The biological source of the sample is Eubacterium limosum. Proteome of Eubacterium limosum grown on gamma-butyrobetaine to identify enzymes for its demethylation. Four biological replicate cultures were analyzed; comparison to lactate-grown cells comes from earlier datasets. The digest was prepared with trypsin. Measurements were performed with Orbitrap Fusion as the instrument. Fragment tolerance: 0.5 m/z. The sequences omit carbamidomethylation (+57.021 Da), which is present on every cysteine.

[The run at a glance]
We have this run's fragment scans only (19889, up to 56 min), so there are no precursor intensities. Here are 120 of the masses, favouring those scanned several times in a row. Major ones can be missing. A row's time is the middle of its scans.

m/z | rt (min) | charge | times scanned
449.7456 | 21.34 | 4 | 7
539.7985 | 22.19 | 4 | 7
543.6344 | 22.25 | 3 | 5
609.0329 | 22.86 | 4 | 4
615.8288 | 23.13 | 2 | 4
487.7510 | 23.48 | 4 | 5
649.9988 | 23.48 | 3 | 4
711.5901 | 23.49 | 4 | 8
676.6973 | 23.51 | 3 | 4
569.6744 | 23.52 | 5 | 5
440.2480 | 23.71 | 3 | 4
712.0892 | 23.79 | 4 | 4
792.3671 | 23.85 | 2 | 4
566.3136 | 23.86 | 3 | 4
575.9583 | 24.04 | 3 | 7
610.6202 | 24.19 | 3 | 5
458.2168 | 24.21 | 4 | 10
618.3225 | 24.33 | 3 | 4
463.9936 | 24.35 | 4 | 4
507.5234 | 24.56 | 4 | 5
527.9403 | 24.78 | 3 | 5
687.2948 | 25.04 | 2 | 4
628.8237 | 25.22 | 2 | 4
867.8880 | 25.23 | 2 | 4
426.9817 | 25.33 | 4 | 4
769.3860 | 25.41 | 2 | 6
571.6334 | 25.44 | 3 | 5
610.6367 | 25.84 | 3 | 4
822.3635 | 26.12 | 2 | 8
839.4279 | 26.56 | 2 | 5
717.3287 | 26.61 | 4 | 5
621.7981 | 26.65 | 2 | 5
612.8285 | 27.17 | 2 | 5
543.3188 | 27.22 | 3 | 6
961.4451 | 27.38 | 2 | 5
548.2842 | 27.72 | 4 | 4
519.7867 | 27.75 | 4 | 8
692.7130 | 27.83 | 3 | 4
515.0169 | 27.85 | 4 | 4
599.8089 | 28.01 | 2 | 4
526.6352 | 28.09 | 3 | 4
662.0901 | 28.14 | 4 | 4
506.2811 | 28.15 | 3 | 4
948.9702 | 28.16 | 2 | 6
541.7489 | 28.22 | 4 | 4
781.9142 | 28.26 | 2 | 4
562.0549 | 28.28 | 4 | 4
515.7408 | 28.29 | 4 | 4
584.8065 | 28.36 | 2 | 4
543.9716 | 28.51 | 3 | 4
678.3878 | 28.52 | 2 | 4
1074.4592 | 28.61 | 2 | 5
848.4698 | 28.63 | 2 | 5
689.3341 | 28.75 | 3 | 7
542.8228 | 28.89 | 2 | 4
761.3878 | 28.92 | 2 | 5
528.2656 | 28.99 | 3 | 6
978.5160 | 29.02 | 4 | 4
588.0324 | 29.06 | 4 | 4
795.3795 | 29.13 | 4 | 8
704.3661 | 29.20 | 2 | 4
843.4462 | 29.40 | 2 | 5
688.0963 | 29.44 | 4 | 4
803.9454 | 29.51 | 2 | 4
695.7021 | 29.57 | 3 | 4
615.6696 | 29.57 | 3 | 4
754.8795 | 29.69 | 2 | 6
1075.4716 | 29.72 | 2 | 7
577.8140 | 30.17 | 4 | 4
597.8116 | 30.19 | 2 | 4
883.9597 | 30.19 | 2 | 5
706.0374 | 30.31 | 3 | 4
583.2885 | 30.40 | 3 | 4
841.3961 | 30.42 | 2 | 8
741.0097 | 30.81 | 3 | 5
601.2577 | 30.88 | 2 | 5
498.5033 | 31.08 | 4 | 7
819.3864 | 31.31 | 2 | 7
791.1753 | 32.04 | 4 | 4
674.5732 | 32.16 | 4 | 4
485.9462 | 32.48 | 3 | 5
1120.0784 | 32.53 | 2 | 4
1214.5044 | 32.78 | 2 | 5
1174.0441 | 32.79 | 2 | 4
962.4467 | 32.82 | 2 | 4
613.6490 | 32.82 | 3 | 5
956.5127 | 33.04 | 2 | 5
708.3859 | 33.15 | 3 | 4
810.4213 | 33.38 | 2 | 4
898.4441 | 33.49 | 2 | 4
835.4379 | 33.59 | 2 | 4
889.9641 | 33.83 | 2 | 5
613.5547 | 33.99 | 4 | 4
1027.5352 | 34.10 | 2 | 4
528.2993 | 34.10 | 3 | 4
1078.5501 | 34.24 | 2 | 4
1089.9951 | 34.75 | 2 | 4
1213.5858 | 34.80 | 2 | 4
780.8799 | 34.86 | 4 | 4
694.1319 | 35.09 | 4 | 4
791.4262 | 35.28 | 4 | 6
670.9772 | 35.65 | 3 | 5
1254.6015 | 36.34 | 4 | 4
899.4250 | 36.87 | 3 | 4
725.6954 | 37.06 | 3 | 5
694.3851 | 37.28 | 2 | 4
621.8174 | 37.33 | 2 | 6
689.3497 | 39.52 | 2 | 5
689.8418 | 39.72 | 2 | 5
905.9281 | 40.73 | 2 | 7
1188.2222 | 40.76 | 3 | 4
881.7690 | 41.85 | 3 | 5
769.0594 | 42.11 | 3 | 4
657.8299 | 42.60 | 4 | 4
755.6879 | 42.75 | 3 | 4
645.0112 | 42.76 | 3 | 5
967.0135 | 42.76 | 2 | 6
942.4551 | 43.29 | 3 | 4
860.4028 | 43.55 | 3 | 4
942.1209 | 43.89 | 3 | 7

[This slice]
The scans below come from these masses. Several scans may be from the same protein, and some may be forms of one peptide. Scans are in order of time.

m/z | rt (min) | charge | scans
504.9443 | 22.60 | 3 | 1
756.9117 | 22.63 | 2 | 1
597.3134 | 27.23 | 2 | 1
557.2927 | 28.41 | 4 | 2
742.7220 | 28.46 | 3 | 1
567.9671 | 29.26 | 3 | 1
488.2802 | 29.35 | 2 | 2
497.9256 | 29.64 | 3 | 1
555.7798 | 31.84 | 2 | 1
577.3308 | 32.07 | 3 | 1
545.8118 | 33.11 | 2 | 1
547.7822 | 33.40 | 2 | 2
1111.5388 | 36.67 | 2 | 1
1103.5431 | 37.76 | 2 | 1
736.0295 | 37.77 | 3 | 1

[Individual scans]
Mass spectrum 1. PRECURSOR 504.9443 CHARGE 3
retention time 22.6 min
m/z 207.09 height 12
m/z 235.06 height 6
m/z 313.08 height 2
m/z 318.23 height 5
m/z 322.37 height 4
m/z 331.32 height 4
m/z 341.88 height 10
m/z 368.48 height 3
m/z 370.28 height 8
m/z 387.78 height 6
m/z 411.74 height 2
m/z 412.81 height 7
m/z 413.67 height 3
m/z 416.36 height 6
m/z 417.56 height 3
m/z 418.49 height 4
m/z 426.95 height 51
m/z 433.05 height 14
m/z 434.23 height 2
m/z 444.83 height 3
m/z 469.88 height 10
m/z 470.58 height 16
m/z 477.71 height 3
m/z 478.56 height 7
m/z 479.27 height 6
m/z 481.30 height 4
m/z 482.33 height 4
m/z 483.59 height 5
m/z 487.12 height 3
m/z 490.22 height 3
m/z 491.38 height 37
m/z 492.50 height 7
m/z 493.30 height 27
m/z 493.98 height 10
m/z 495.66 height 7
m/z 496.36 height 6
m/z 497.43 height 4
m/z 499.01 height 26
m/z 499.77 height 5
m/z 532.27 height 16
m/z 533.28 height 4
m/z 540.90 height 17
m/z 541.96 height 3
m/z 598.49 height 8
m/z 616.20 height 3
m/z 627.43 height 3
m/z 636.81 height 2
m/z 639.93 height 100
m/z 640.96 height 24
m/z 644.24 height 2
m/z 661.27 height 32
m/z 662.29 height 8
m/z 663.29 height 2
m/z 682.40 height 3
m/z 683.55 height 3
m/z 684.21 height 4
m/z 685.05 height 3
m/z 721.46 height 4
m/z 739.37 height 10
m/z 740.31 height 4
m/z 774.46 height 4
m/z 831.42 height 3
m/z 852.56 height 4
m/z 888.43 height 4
Call: RLVQQGGIEVDGNK (99%)
From: Tyrosine--tRNA ligase (tyrS, A0ABT5USK4)
Interpreted peaks: y(3) +GNK (318.23), y(4) +D (433.05), y(5) +V (532.27), y(6) +E (661.27), y(7) +I (774.46), y(7)(2+) (387.78), y(8) +G (831.42), y(9) +G (888.43), y(9)(2+) (444.83), b(6) (682.40), b(6)(2+) (341.88), b(7) +G (739.37), b(7)(2+) (370.28), b(8) +I (852.56), b(8)(2+) (426.95), b(9)(2+) +E (491.38), b(10)(2+) +V (540.90), b(11)(2+) +D (598.49), b(4)-18 (479.27), p-18(3+) (499.01), y(4) isotope (434.23), y(5) isotope (533.28), y(6) isotope (662.29), b(7) isotope (740.31)

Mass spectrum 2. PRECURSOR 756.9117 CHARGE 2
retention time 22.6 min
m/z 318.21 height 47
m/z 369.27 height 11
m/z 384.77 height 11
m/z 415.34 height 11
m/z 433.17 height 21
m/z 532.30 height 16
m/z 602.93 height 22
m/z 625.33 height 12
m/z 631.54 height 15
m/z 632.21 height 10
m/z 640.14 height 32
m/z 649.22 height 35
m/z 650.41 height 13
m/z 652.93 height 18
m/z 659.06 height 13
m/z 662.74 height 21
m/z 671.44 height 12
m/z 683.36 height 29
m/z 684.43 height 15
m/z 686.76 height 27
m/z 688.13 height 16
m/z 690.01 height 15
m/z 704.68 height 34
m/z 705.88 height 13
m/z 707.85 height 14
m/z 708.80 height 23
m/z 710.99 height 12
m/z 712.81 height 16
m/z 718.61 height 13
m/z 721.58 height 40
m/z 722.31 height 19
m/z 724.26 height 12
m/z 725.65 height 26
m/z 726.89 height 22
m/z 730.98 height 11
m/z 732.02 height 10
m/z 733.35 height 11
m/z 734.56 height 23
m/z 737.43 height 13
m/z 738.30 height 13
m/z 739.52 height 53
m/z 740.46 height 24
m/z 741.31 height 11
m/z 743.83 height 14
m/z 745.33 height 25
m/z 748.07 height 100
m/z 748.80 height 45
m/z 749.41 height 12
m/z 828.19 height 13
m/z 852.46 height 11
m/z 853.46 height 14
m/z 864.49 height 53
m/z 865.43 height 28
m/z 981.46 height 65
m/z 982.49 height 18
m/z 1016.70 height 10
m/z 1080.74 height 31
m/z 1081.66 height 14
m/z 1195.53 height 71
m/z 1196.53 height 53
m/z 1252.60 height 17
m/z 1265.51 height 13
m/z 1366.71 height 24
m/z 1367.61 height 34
Same neutral mass as scan 1, at another charge and at about the same time. Recurring here: scan 1's b(7), b(8), y(3), y(4) and y(5).
Call: RLVQQGGIEVDGNK (99%)
From: Tyrosine--tRNA ligase (tyrS, A0ABT5USK4)
Interpreted peaks: y(3) +GNK (318.21), y(4) +D (433.17), y(5) +V (532.30), y(10) (1016.70), b(3) +RLV (369.27), b(5) +QQ (625.33), b(7) +GG (739.52), b(8) +I (852.46), b(9) +E (981.46), b(10) +V (1080.74), b(11) +D (1195.53), b(12) +G (1252.60), b(13) +N (1366.71), b(7)-17 (722.31), p-18(2+) (748.07), p-17(2+) (748.80), b(7) isotope (740.46), b(9) isotope (982.49), b(10) isotope (1081.66), b(11) isotope (1196.53)

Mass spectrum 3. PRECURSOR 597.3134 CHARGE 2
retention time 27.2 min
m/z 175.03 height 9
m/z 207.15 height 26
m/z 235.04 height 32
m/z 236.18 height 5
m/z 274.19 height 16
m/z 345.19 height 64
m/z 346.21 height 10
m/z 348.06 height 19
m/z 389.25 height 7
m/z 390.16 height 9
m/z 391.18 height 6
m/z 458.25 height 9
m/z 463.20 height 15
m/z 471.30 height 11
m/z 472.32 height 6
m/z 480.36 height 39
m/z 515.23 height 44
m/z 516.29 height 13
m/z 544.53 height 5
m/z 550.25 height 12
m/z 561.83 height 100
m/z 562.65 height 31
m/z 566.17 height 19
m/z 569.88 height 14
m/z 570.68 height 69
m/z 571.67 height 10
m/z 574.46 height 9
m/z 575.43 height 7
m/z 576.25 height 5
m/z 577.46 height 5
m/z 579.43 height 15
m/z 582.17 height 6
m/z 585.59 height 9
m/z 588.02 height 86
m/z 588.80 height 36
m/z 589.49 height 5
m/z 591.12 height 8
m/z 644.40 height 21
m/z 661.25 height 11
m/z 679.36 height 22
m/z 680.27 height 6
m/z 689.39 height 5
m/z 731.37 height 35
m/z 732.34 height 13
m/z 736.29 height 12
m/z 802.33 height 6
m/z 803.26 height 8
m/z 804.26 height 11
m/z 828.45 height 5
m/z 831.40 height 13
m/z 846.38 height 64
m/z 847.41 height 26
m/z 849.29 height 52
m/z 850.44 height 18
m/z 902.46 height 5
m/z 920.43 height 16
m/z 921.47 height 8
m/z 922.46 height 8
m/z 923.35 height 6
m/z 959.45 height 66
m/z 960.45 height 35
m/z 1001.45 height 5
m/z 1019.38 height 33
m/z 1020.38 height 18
Call: AYLDSEGIAVR (99%)
From: Imidazole glycerol phosphate synthase subunit HisF (hisF, A0AAC9QSK2)
Interpreted peaks: y(1) +R (175.03), y(2) +V (274.19), y(3) +A (345.19), y(4) +I (458.25), y(5) +G (515.23), y(6) +E (644.40), y(7) +S (731.37), y(8) +D (846.38), y(9) +L (959.45), y(9)(2+) (480.36), y(10)(2+) +Y (561.83), b(2) +AY (235.04), b(3) +L (348.06), b(4) +D (463.20), b(5) +S (550.25), b(6) +E (679.36), b(7) +G (736.29), b(8) +I (849.29), b(9) +A (920.43), b(10) +V (1019.38), y(8)-18 (828.45), b(6)-18 (661.25), b(8)-18 (831.40), b(9)-18 (902.46), b(10)-18 (1001.45), a(2) (207.15), p-18(2+) (588.02), y(5) isotope (516.29), b(6) isotope (680.27), y(7) isotope (732.34), y(8) isotope (847.41), b(8) isotope (850.44), b(9) isotope (921.47), y(9) isotope (960.45), b(10) isotope (1020.38)

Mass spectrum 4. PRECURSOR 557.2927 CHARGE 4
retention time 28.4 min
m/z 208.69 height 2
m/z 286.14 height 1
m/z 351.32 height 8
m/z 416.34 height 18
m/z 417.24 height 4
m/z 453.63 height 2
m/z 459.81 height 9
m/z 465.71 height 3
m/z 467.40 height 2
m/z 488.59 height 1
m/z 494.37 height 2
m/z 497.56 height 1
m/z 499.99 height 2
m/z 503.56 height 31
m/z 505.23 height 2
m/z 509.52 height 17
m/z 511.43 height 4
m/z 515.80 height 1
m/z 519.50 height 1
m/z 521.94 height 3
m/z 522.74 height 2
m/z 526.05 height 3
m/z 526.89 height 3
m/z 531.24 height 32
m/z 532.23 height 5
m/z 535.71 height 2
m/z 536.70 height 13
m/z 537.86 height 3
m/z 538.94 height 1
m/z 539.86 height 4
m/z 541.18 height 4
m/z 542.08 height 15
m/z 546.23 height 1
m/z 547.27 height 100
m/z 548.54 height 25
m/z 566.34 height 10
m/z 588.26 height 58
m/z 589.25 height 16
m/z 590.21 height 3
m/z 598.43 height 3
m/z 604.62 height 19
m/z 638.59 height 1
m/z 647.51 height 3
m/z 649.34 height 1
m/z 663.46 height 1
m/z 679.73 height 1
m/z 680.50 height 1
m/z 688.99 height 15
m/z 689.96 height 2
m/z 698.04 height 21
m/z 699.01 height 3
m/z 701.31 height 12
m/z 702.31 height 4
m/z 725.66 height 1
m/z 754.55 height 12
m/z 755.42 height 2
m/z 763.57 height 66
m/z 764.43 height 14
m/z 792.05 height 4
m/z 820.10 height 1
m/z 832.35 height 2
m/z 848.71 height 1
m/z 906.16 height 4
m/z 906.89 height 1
Call: YGHRPIALIGGGTTMIGDPSGR (90%)
From: Tyrosine--tRNA ligase (tyrS, A0ABT5USK4)
Interpreted peaks: y(4) (416.34), y(5) +D (531.24), y(6) +G (588.26), y(7) +I (701.31), y(7)(2+) (351.32), b(9)(2+) (511.43), b(10)(2+) +G (539.86), b(13)(2+) +GGT (647.51), b(14)(2+) +T (698.04), b(15)(2+) +M (763.57), b(15)(3+) (509.52), b(16)(3+) +I (547.27), b(18)(2+) +GD (906.16), b(18)(3+) (604.62), b(14)-18(2+) (688.99), b(15)-18(2+) (754.55), y(4) isotope (417.24), y(5) isotope (532.23), y(6) isotope (589.25), y(7) isotope (702.31)

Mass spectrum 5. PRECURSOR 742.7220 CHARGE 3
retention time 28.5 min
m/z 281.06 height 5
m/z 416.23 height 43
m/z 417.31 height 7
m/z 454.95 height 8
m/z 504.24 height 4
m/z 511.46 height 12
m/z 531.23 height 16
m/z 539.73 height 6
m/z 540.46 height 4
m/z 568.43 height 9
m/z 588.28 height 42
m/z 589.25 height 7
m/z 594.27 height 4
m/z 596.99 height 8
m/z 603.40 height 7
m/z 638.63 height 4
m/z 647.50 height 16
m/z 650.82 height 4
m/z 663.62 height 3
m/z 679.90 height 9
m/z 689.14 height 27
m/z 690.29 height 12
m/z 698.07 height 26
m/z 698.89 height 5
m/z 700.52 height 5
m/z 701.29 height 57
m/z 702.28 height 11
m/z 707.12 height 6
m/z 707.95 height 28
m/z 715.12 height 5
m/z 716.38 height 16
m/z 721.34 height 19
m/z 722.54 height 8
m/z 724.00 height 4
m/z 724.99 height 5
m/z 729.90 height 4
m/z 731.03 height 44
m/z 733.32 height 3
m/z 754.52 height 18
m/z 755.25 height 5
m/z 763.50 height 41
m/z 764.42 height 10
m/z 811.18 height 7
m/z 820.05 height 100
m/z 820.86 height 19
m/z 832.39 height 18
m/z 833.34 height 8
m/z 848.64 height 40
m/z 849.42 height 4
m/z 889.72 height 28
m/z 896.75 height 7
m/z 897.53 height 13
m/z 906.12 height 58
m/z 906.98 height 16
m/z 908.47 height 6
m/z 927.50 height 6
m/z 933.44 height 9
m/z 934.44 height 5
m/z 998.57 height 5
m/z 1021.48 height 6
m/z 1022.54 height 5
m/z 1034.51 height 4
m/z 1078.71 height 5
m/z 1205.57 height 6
The same neutral mass as scan 4, at another charge and at about the same time. Recurring here: scan 4's b(13)(2+), b(14)(2+), b(15)(2+), b(18)(2+), y(4), y(5), y(6) and y(7).
Call: YGHRPIALIGGGTTMIGDPSGR (99%)
From: Tyrosine--tRNA ligase (tyrS, A0ABT5USK4)
Interpreted peaks: y(4) (416.23), y(5) +D (531.23), y(6) +G (588.28), y(7) +I (701.29), y(8) +M (832.39), y(9) +T (933.44), y(10) +T (1034.51), y(13) +GGG (1205.57), y(13)(2+) (603.40), y(15)(2+) +LI (716.38), b(8) (908.47), b(8)(2+) (454.95), b(9) +I (1021.48), b(9)(2+) (511.46), b(10) +G (1078.71), b(11)(2+) +G (568.43), b(12)(2+) +G (596.99), b(13)(2+) +T (647.50), b(14)(2+) +T (698.07), b(15)(2+) +M (763.50), b(16)(2+) +I (820.05), b(17)(2+) +G (848.64), b(18)(2+) +D (906.12), y(14)-18(2+) (650.82), b(15)-18(2+) (754.52), y(4) isotope (417.31), y(6) isotope (589.25), y(7) isotope (702.28), y(8) isotope (833.34), y(9) isotope (934.44), b(9) isotope (1022.54)

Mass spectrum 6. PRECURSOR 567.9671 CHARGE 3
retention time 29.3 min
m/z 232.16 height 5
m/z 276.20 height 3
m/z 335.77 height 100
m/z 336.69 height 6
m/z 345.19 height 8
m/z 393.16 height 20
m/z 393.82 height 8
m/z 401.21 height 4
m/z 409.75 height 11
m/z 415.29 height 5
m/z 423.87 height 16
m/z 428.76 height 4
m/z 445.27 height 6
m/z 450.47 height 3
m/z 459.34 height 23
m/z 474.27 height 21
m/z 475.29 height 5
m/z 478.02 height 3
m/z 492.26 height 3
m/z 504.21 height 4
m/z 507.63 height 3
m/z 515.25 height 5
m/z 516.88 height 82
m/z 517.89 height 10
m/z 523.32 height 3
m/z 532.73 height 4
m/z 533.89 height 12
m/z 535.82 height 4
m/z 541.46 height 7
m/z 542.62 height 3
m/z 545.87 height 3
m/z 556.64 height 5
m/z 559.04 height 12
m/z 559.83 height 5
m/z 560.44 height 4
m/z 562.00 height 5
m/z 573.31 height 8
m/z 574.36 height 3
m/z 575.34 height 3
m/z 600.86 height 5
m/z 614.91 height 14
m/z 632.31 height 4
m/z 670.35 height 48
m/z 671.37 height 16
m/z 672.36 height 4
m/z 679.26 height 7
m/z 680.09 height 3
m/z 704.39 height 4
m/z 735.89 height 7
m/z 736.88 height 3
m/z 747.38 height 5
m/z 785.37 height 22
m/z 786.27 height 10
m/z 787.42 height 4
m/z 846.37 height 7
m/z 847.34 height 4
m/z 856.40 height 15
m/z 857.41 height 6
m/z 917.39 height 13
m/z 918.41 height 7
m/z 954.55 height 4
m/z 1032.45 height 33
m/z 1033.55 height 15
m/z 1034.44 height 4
Call: FKDIQDVADPVELGR (99%)
From: Imidazole glycerol phosphate synthase subunit HisF (hisF, A0AAC9QSK2)
Interpreted peaks: y(2) +GR (232.16), y(3) +L (345.19), y(4) +E (474.27), y(5) +V (573.31), y(6) +P (670.35), y(6)(2+) (335.77), y(7) +D (785.37), y(7)(2+) (393.16), y(8) +A (856.40), y(8)(2+) (428.76), y(10)(2+) +DV (535.82), b(2) +FK (276.20), b(4) +DI (504.21), b(5) +Q (632.31), b(6) +D (747.38), b(7) +V (846.37), b(7)(2+) (423.87), b(8) +A (917.39), b(8)(2+) (459.34), b(9) +D (1032.45), b(9)(2+) (516.88), b(11)(2+) +PV (614.91), b(12)(2+) +E (679.26), b(13)(2+) +L (735.89), y(4) isotope (475.29), y(5) isotope (574.36), y(6) isotope (671.37), y(7) isotope (786.27), b(7) isotope (847.34), y(8) isotope (857.41), b(8) isotope (918.41), b(9) isotope (1033.55)

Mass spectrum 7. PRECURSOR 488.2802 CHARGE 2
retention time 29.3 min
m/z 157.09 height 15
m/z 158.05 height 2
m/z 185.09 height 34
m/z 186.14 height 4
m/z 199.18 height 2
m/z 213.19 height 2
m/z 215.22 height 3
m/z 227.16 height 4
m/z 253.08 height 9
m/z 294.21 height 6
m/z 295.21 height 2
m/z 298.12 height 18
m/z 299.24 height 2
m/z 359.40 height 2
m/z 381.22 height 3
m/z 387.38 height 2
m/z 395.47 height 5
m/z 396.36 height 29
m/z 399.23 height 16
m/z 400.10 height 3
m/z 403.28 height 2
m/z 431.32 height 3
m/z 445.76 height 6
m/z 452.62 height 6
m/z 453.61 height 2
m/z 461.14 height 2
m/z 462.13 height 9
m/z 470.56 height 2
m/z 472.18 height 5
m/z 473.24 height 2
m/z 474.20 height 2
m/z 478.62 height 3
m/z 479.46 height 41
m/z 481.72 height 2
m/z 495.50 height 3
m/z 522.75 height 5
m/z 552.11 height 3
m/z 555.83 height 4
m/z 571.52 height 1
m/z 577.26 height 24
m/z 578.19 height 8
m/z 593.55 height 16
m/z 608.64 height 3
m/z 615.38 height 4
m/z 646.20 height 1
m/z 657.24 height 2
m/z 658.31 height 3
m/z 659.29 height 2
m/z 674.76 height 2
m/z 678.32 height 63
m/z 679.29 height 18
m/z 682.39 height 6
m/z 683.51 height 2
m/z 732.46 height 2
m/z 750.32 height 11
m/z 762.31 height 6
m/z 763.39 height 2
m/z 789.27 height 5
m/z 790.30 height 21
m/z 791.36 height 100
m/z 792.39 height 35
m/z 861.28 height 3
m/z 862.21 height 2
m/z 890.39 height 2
Call: ALITPADFK (99%)
From: Tyrosine--tRNA ligase (tyrS, A0ABT5USK4)
Interpreted peaks: y(2) +FK (294.21), y(5) +PAD (577.26), y(6) +T (678.32), y(7) +I (791.36), y(7)(2+) (396.36), b(2) +AL (185.09), b(3) +I (298.12), b(4) +T (399.23), b(7) +PAD (682.39), y(4)-18 (462.13), b(4)-18 (381.22), a(2) (157.09), p-18(2+) (479.46), b(4) isotope (400.10), y(5) isotope (578.19), y(6) isotope (679.29), b(7) isotope (683.51), y(7) isotope (792.39)

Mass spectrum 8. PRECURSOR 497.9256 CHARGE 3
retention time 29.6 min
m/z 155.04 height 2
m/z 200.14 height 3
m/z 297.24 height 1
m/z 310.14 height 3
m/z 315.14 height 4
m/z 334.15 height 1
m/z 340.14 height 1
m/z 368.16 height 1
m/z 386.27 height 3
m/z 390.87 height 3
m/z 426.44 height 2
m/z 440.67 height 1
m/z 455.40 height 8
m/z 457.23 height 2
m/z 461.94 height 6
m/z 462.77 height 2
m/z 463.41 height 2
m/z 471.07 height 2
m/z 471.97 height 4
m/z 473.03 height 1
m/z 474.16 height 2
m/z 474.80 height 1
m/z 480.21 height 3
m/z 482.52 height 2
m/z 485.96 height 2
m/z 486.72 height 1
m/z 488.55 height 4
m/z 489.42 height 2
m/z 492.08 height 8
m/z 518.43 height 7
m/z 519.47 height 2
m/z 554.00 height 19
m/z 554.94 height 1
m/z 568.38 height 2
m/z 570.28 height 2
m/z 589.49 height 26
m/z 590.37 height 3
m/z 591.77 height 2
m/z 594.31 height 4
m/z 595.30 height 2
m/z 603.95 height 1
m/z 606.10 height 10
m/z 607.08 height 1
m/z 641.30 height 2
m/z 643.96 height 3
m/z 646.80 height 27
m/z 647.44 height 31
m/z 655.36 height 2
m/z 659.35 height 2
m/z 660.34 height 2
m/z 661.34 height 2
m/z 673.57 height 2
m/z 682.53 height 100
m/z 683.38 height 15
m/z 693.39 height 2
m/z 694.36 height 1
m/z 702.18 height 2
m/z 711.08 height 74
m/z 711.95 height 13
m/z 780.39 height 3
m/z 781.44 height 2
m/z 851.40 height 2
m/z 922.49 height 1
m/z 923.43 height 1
Call: AGADAALAASVFHYK (99%)
From: Imidazole glycerol phosphate synthase subunit HisF (hisF, A0AAC9QSK2)
Interpreted peaks: y(2) +YK (310.14), y(4) +FH (594.31), y(5) +V (693.39), y(6) +S (780.39), y(6)(2+) (390.87), y(7) +A (851.40), y(7)(2+) (426.44), y(8) +A (922.49), y(8)(2+) (461.94), y(9)(2+) +L (518.43), y(10)(2+) +A (554.00), y(11)(2+) +A (589.49), y(12)(2+) +D (646.80), y(13)(2+) +A (682.53), y(14)(2+) +G (711.08), b(3) +AGA (200.14), b(4) +D (315.14), b(5) +A (386.27), b(8) +ALA (641.30), y(4) isotope (595.30)

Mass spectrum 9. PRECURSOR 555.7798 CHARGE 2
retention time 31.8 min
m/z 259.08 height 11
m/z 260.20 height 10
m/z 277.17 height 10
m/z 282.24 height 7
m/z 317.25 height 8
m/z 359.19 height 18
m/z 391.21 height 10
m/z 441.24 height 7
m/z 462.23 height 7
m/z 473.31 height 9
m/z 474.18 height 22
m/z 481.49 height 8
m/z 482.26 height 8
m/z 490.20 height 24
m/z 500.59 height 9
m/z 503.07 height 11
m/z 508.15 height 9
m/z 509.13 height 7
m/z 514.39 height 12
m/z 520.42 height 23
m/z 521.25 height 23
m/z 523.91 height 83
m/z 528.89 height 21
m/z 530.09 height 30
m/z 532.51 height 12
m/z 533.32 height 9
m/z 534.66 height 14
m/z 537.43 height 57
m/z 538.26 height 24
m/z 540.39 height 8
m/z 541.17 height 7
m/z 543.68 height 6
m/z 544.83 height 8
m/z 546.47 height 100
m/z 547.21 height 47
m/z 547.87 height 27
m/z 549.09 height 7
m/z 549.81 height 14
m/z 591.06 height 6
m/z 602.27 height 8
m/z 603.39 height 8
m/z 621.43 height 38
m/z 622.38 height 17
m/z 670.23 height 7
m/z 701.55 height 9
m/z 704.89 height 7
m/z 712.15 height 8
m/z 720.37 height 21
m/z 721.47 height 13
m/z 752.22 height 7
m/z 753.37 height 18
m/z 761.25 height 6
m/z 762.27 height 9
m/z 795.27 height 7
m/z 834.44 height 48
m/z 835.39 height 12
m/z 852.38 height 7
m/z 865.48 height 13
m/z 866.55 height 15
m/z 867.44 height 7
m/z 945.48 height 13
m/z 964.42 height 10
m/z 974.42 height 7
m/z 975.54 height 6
Call: M(+15.99)ENVFDVLK (99%)
From: Tyrosine--tRNA ligase (tyrS, A0ABT5USK4)
Interpreted peaks: y(2) +LK (260.20), y(3) +V (359.19), y(4) +D (474.18), y(5) +F (621.43), y(6) +V (720.37), y(7) +N (834.44), b(2) +M(+15.99)E (277.17), b(3) +N (391.21), b(4) +V (490.20), b(6) +FD (752.22), b(8) +VL (964.42), y(8)-18 (945.48), b(2)-18 (259.08), a(4) (462.23), p-18(2+) (546.47), y(5) isotope (622.38), y(6) isotope (721.47), y(7) isotope (835.39)

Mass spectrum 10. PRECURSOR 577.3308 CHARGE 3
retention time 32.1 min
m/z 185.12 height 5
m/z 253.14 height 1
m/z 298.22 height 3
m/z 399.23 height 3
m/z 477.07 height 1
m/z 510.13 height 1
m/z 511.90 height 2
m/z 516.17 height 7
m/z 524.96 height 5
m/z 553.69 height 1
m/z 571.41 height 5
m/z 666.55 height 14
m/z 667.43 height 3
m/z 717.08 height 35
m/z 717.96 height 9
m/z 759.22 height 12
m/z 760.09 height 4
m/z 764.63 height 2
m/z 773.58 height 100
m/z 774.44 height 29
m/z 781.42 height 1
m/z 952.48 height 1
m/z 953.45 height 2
Relative to scan 7, this peptide measures about 754.42 Da heavier. The peaks in common include that scan's b(2), b(3) and b(4).
Call: ALITPADFKDDAIIVK (90%)
From: Tyrosine--tRNA ligase (tyrS, A0ABT5USK4)
Interpreted peaks: y(9)(2+) (524.96), y(12)(2+) +PAD (666.55), y(13)(2+) +T (717.08), b(2) +AL (185.12), b(3) +I (298.22), b(4) +T (399.23), y(7) or y(14)(2+) (773.58), p-18(3+) (571.41)

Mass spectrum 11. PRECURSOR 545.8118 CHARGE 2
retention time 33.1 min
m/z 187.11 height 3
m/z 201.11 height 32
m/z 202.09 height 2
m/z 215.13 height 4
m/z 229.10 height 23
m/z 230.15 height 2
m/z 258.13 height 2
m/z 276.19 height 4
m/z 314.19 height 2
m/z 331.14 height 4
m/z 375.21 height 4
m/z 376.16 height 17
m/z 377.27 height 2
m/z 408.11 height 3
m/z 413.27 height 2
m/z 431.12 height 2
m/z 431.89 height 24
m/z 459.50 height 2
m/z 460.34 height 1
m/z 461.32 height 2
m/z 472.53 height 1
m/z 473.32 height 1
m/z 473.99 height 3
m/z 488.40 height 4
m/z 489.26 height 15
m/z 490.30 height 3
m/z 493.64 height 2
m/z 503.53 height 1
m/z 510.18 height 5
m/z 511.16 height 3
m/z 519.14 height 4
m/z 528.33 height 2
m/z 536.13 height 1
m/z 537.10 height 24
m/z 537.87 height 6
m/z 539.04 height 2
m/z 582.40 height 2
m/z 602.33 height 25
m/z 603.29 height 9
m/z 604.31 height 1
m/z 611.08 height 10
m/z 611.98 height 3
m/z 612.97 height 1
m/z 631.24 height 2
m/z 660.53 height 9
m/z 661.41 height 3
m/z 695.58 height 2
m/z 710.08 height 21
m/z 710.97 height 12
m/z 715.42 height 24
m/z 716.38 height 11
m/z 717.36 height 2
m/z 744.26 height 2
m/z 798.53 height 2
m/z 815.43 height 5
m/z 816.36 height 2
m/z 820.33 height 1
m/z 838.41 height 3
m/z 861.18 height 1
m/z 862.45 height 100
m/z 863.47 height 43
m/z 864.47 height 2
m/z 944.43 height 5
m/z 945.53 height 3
Call: DIFINIVEK (99%)
From: Imidazole glycerol phosphate synthase subunit HisF (hisF, A0AAC9QSK2)
Interpreted peaks: y(2) +EK (276.19), y(3) +V (375.21), y(5) +NI (602.33), y(6) +I (715.42), y(7) +F (862.45), y(7)(2+) (431.89), b(2) +DI (229.10), b(3) +F (376.16), b(4) +I (489.26), b(7) +NIV (815.43), b(8) +E (944.43), a(2) (201.11), a(4) (461.32), p-18(2+) (537.10), b(3) isotope (377.27), b(4) isotope (490.30), b(7) isotope (816.36), y(7) isotope (863.47), b(8) isotope (945.53)

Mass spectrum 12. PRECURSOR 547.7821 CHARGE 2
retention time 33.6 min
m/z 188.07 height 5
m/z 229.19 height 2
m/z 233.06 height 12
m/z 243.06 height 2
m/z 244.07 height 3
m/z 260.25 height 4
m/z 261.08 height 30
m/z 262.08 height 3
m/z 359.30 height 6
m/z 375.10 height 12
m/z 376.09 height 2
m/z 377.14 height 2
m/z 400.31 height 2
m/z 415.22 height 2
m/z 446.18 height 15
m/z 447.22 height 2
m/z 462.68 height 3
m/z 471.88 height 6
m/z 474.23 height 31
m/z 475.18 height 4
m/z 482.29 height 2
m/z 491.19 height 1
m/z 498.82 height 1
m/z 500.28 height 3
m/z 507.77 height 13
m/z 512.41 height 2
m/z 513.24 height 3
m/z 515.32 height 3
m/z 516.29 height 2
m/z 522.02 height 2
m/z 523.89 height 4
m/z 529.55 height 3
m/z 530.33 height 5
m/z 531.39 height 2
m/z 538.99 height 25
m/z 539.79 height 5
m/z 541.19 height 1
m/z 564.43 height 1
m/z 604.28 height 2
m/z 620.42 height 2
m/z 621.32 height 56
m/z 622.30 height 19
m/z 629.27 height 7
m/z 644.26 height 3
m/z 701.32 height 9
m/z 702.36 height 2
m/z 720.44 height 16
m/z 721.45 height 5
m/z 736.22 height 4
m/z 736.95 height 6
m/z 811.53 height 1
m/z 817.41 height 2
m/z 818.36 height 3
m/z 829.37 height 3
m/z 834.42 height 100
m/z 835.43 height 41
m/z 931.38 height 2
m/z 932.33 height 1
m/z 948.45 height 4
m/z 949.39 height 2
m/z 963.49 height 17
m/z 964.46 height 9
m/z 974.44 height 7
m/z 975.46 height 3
Compared with scan 9, the neutral mass is about 16.00 Da lighter. Recurring here: that scan's y(2), y(3), y(5), y(6) and y(7). Shifted by that mass: scan 9's b(2) to 261.08, b(3) to 375.10, b(6) to 736.22, b(8) to 948.45.
Call: MENVFDVLK (99%)
From: Tyrosine--tRNA ligase (tyrS, A0ABT5USK4)
Interpreted peaks: y(2) +LK (260.25), y(3) +V (359.30), y(5) +FD (621.32), y(6) +V (720.44), y(7) +N (834.42), y(8) +E (963.49), b(2) +ME (261.08), b(3) +N (375.10), b(6) +VFD (736.22), b(8) +VL (948.45), b(2)-17 (244.07), b(7)-17 (818.36), b(8)-17 (931.38), a(2) (233.06), a(4) (446.18), y(4) or b(4) (474.23), p-18(2+) (538.99), b(3) isotope (376.09), y(5) isotope (622.30), y(6) isotope (721.45), b(8)-17 isotope (932.33), b(8) isotope (949.39), y(8) isotope (964.46)

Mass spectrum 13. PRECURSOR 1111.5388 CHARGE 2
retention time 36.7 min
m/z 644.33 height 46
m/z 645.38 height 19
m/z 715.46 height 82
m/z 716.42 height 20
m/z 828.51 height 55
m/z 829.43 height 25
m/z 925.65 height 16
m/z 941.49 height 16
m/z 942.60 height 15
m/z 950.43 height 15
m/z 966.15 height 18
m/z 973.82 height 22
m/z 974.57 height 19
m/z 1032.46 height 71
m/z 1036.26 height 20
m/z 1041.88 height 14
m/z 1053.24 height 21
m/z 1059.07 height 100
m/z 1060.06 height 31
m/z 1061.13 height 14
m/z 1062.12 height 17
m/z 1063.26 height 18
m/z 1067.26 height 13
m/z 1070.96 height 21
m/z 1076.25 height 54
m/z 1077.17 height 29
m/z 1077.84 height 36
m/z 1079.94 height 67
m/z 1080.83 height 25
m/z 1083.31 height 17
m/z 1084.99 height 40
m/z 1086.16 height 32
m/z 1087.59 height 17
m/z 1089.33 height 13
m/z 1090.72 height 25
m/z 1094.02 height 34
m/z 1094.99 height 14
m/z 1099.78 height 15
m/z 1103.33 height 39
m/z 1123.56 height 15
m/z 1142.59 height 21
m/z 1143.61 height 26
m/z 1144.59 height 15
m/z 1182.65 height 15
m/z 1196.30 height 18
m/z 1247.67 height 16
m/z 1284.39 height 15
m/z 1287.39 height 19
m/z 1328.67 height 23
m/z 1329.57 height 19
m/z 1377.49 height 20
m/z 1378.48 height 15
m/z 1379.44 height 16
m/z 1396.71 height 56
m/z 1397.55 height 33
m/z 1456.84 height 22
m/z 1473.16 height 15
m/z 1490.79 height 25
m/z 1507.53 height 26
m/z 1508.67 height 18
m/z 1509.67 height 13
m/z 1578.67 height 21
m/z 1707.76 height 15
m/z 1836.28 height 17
Call: M(+15.99)QFGGNDQWSNIIAGAELVR (90%)
From: Tyrosine--tRNA ligase (tyrS, A0ABT5USK4)
Interpreted peaks: y(6) (644.33), y(7) +A (715.46), y(8) +I (828.51), y(9) +I (941.49), y(11) +SN (1142.59), y(12) +W (1328.67), y(13) +Q (1456.84), b(13) (1507.53), b(14) +A (1578.67), b(9)-17 (1063.26), b(12)-17 (1377.49), p-17(2+) (1103.33), y(6) isotope (645.38), y(7) isotope (716.42), y(8) isotope (829.43), y(12) isotope (1329.57), b(12)-17 isotope (1378.48), b(13) isotope (1508.67)

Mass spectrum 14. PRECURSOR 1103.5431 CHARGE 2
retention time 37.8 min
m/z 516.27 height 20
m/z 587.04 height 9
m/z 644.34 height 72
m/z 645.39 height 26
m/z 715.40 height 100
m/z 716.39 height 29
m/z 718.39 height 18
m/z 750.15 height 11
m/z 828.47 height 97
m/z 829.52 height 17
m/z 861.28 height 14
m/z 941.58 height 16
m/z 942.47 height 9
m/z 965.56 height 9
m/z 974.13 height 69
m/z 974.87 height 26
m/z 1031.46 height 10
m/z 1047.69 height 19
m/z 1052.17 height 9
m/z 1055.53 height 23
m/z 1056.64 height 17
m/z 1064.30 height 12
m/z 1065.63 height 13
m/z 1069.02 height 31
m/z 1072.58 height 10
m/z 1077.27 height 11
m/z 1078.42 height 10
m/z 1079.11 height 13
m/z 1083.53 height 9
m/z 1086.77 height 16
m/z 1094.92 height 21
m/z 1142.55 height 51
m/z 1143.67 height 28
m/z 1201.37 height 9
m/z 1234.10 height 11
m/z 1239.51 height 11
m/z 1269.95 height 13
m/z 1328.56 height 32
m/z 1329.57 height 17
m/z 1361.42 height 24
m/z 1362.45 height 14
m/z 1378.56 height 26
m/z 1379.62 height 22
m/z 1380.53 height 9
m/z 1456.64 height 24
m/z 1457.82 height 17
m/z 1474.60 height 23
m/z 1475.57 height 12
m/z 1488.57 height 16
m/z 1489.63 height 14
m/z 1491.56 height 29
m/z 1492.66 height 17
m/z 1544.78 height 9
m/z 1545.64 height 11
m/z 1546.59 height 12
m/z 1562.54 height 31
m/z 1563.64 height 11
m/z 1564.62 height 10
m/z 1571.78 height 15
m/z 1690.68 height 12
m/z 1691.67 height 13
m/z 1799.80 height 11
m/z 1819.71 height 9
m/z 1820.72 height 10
Against scan 13, this peptide measures about 15.99 Da lighter. The peaks in common include that scan's y(6), y(7), y(8), y(9), y(11), y(12) and y(13). Shifted by that mass: scan 13's b(13) to 1491.56, b(14) to 1562.54.
Call: MQFGGNDQWSNIIAGAELVR (99%)
From: Tyrosine--tRNA ligase (tyrS, A0ABT5USK4)
Interpreted peaks: y(4) (516.27), y(5) +A (587.04), y(6) +G (644.34), y(7) +A (715.40), y(8) +I (828.47), y(9) +I (941.58), y(10) +N (1055.53), y(11) +S (1142.55), y(12) +W (1328.56), y(13) +Q (1456.64), y(14) +D (1571.78), y(17) +GGN (1799.80), y(18)(2+) +F (974.13), b(7) (750.15), b(9) +QW (1064.30), b(12) +SNI (1378.56), b(13) +I (1491.56), b(14) +A (1562.54), b(16) +GA (1690.68), b(17) +E (1819.71), b(8)-17 (861.28), b(12)-17 (1361.42), b(13)-17 (1474.60), b(14)-17 (1545.64), y(6) isotope (645.39), y(7) isotope (716.39), y(8) isotope (829.52), y(9) isotope (942.47), y(10) isotope (1056.64), y(11) isotope (1143.67), y(12) isotope (1329.57), b(12)-17 isotope (1362.45), b(12) isotope (1379.62), y(13) isotope (1457.82), b(13)-17 isotope (1475.57), b(13) isotope (1492.66), b(14)-17 isotope (1546.59), b(14) isotope (1563.64), b(16) isotope (1691.67), b(17) isotope (1820.72)

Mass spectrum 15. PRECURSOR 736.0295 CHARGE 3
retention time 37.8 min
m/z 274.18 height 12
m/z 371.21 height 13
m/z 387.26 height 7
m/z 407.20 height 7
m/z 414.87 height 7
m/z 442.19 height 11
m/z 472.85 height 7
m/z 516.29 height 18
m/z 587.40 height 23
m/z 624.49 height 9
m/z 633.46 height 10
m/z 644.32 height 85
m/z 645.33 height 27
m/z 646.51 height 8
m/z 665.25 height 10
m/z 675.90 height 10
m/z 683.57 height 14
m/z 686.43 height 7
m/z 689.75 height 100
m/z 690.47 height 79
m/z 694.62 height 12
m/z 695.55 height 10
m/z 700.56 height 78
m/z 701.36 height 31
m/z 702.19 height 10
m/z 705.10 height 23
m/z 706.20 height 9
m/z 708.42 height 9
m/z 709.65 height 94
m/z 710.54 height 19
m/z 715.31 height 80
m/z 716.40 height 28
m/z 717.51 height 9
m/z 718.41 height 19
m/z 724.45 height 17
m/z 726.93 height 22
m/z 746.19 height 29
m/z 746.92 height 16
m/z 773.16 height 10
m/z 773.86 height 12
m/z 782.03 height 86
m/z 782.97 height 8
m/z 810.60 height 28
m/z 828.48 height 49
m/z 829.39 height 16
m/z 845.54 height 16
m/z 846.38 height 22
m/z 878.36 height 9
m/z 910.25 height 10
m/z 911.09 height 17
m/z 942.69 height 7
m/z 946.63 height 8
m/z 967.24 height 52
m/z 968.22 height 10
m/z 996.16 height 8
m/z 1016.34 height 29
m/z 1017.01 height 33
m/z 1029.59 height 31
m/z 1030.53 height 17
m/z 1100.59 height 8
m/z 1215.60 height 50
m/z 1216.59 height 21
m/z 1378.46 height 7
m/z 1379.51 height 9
The same neutral mass as scan 14, in a different charge state and at about the same time. The peaks in common include scan 14's b(12), y(4), y(5), y(6), y(7) and y(8).
Call: MQFGGNDQWSNIIAGAELVR (90%)
From: Tyrosine--tRNA ligase (tyrS, A0ABT5USK4)
Interpreted peaks: y(2) +VR (274.18), y(3) +L (387.26), y(4) +E (516.29), y(5) +A (587.40), y(6) +G (644.32), y(7) +A (715.31), y(8) +I (828.48), y(8)(2+) (414.87), y(12)(2+) (665.25), b(3) +MQF (407.20), b(8) (878.36), b(11)(2+) +WSN (633.46), b(12) +I (1378.46), b(12)(2+) (689.75), b(13)(2+) +I (746.19), b(14)(2+) +A (782.03), b(16)(2+) +GA (846.38), b(17)(2+) +E (910.25), b(18)(2+) +L (967.24), b(19)(2+) +V (1016.34), b(11)-18(2+) (624.49), b(15)(2+) or y(8)-18 (810.60), y(6) isotope (645.33), y(7) isotope (716.40), y(8) isotope (829.39)

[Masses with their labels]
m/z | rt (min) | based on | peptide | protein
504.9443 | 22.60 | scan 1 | RLVQQGGIEVDGNK | tyrS
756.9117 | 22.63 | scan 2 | RLVQQGGIEVDGNK | tyrS
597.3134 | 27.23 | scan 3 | AYLDSEGIAVR | hisF
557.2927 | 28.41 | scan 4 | YGHRPIALIGGGTTMIGDPSGR | tyrS
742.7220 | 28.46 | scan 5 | YGHRPIALIGGGTTMIGDPSGR | tyrS
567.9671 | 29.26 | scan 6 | FKDIQDVADPVELGR | hisF
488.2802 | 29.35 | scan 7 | ALITPADFK | tyrS
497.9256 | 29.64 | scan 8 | AGADAALAASVFHYK | hisF
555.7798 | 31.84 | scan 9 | M(+15.99)ENVFDVLK | tyrS
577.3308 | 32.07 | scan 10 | ALITPADFKDDAIIVK | tyrS
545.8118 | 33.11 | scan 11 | DIFINIVEK | hisF
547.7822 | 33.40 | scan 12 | MENVFDVLK | tyrS
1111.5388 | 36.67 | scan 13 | M(+15.99)QFGGNDQWSNIIAGAELVR | tyrS
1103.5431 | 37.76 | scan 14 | MQFGGNDQWSNIIAGAELVR | tyrS
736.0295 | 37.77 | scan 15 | MQFGGNDQWSNIIAGAELVR | tyrS

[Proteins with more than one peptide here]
- Scans 1, 2, 4, 5, 7, 9, 10, 12, 13, 14 and 15: 6 peptides of Tyrosine--tRNA ligase (tyrS, A0ABT5USK4). These scans cover residues 1-9, 62-83, 187-206, 362-375 and 381-396 of its 408 residues.
- Scans 3, 6, 8 and 11: 4 peptides of Imidazole glycerol phosphate synthase subunit HisF (hisF, A0AAC9QSK2). These scans cover residues 23-37, 60-68, 217-231 and 240-250 of its 251 residues.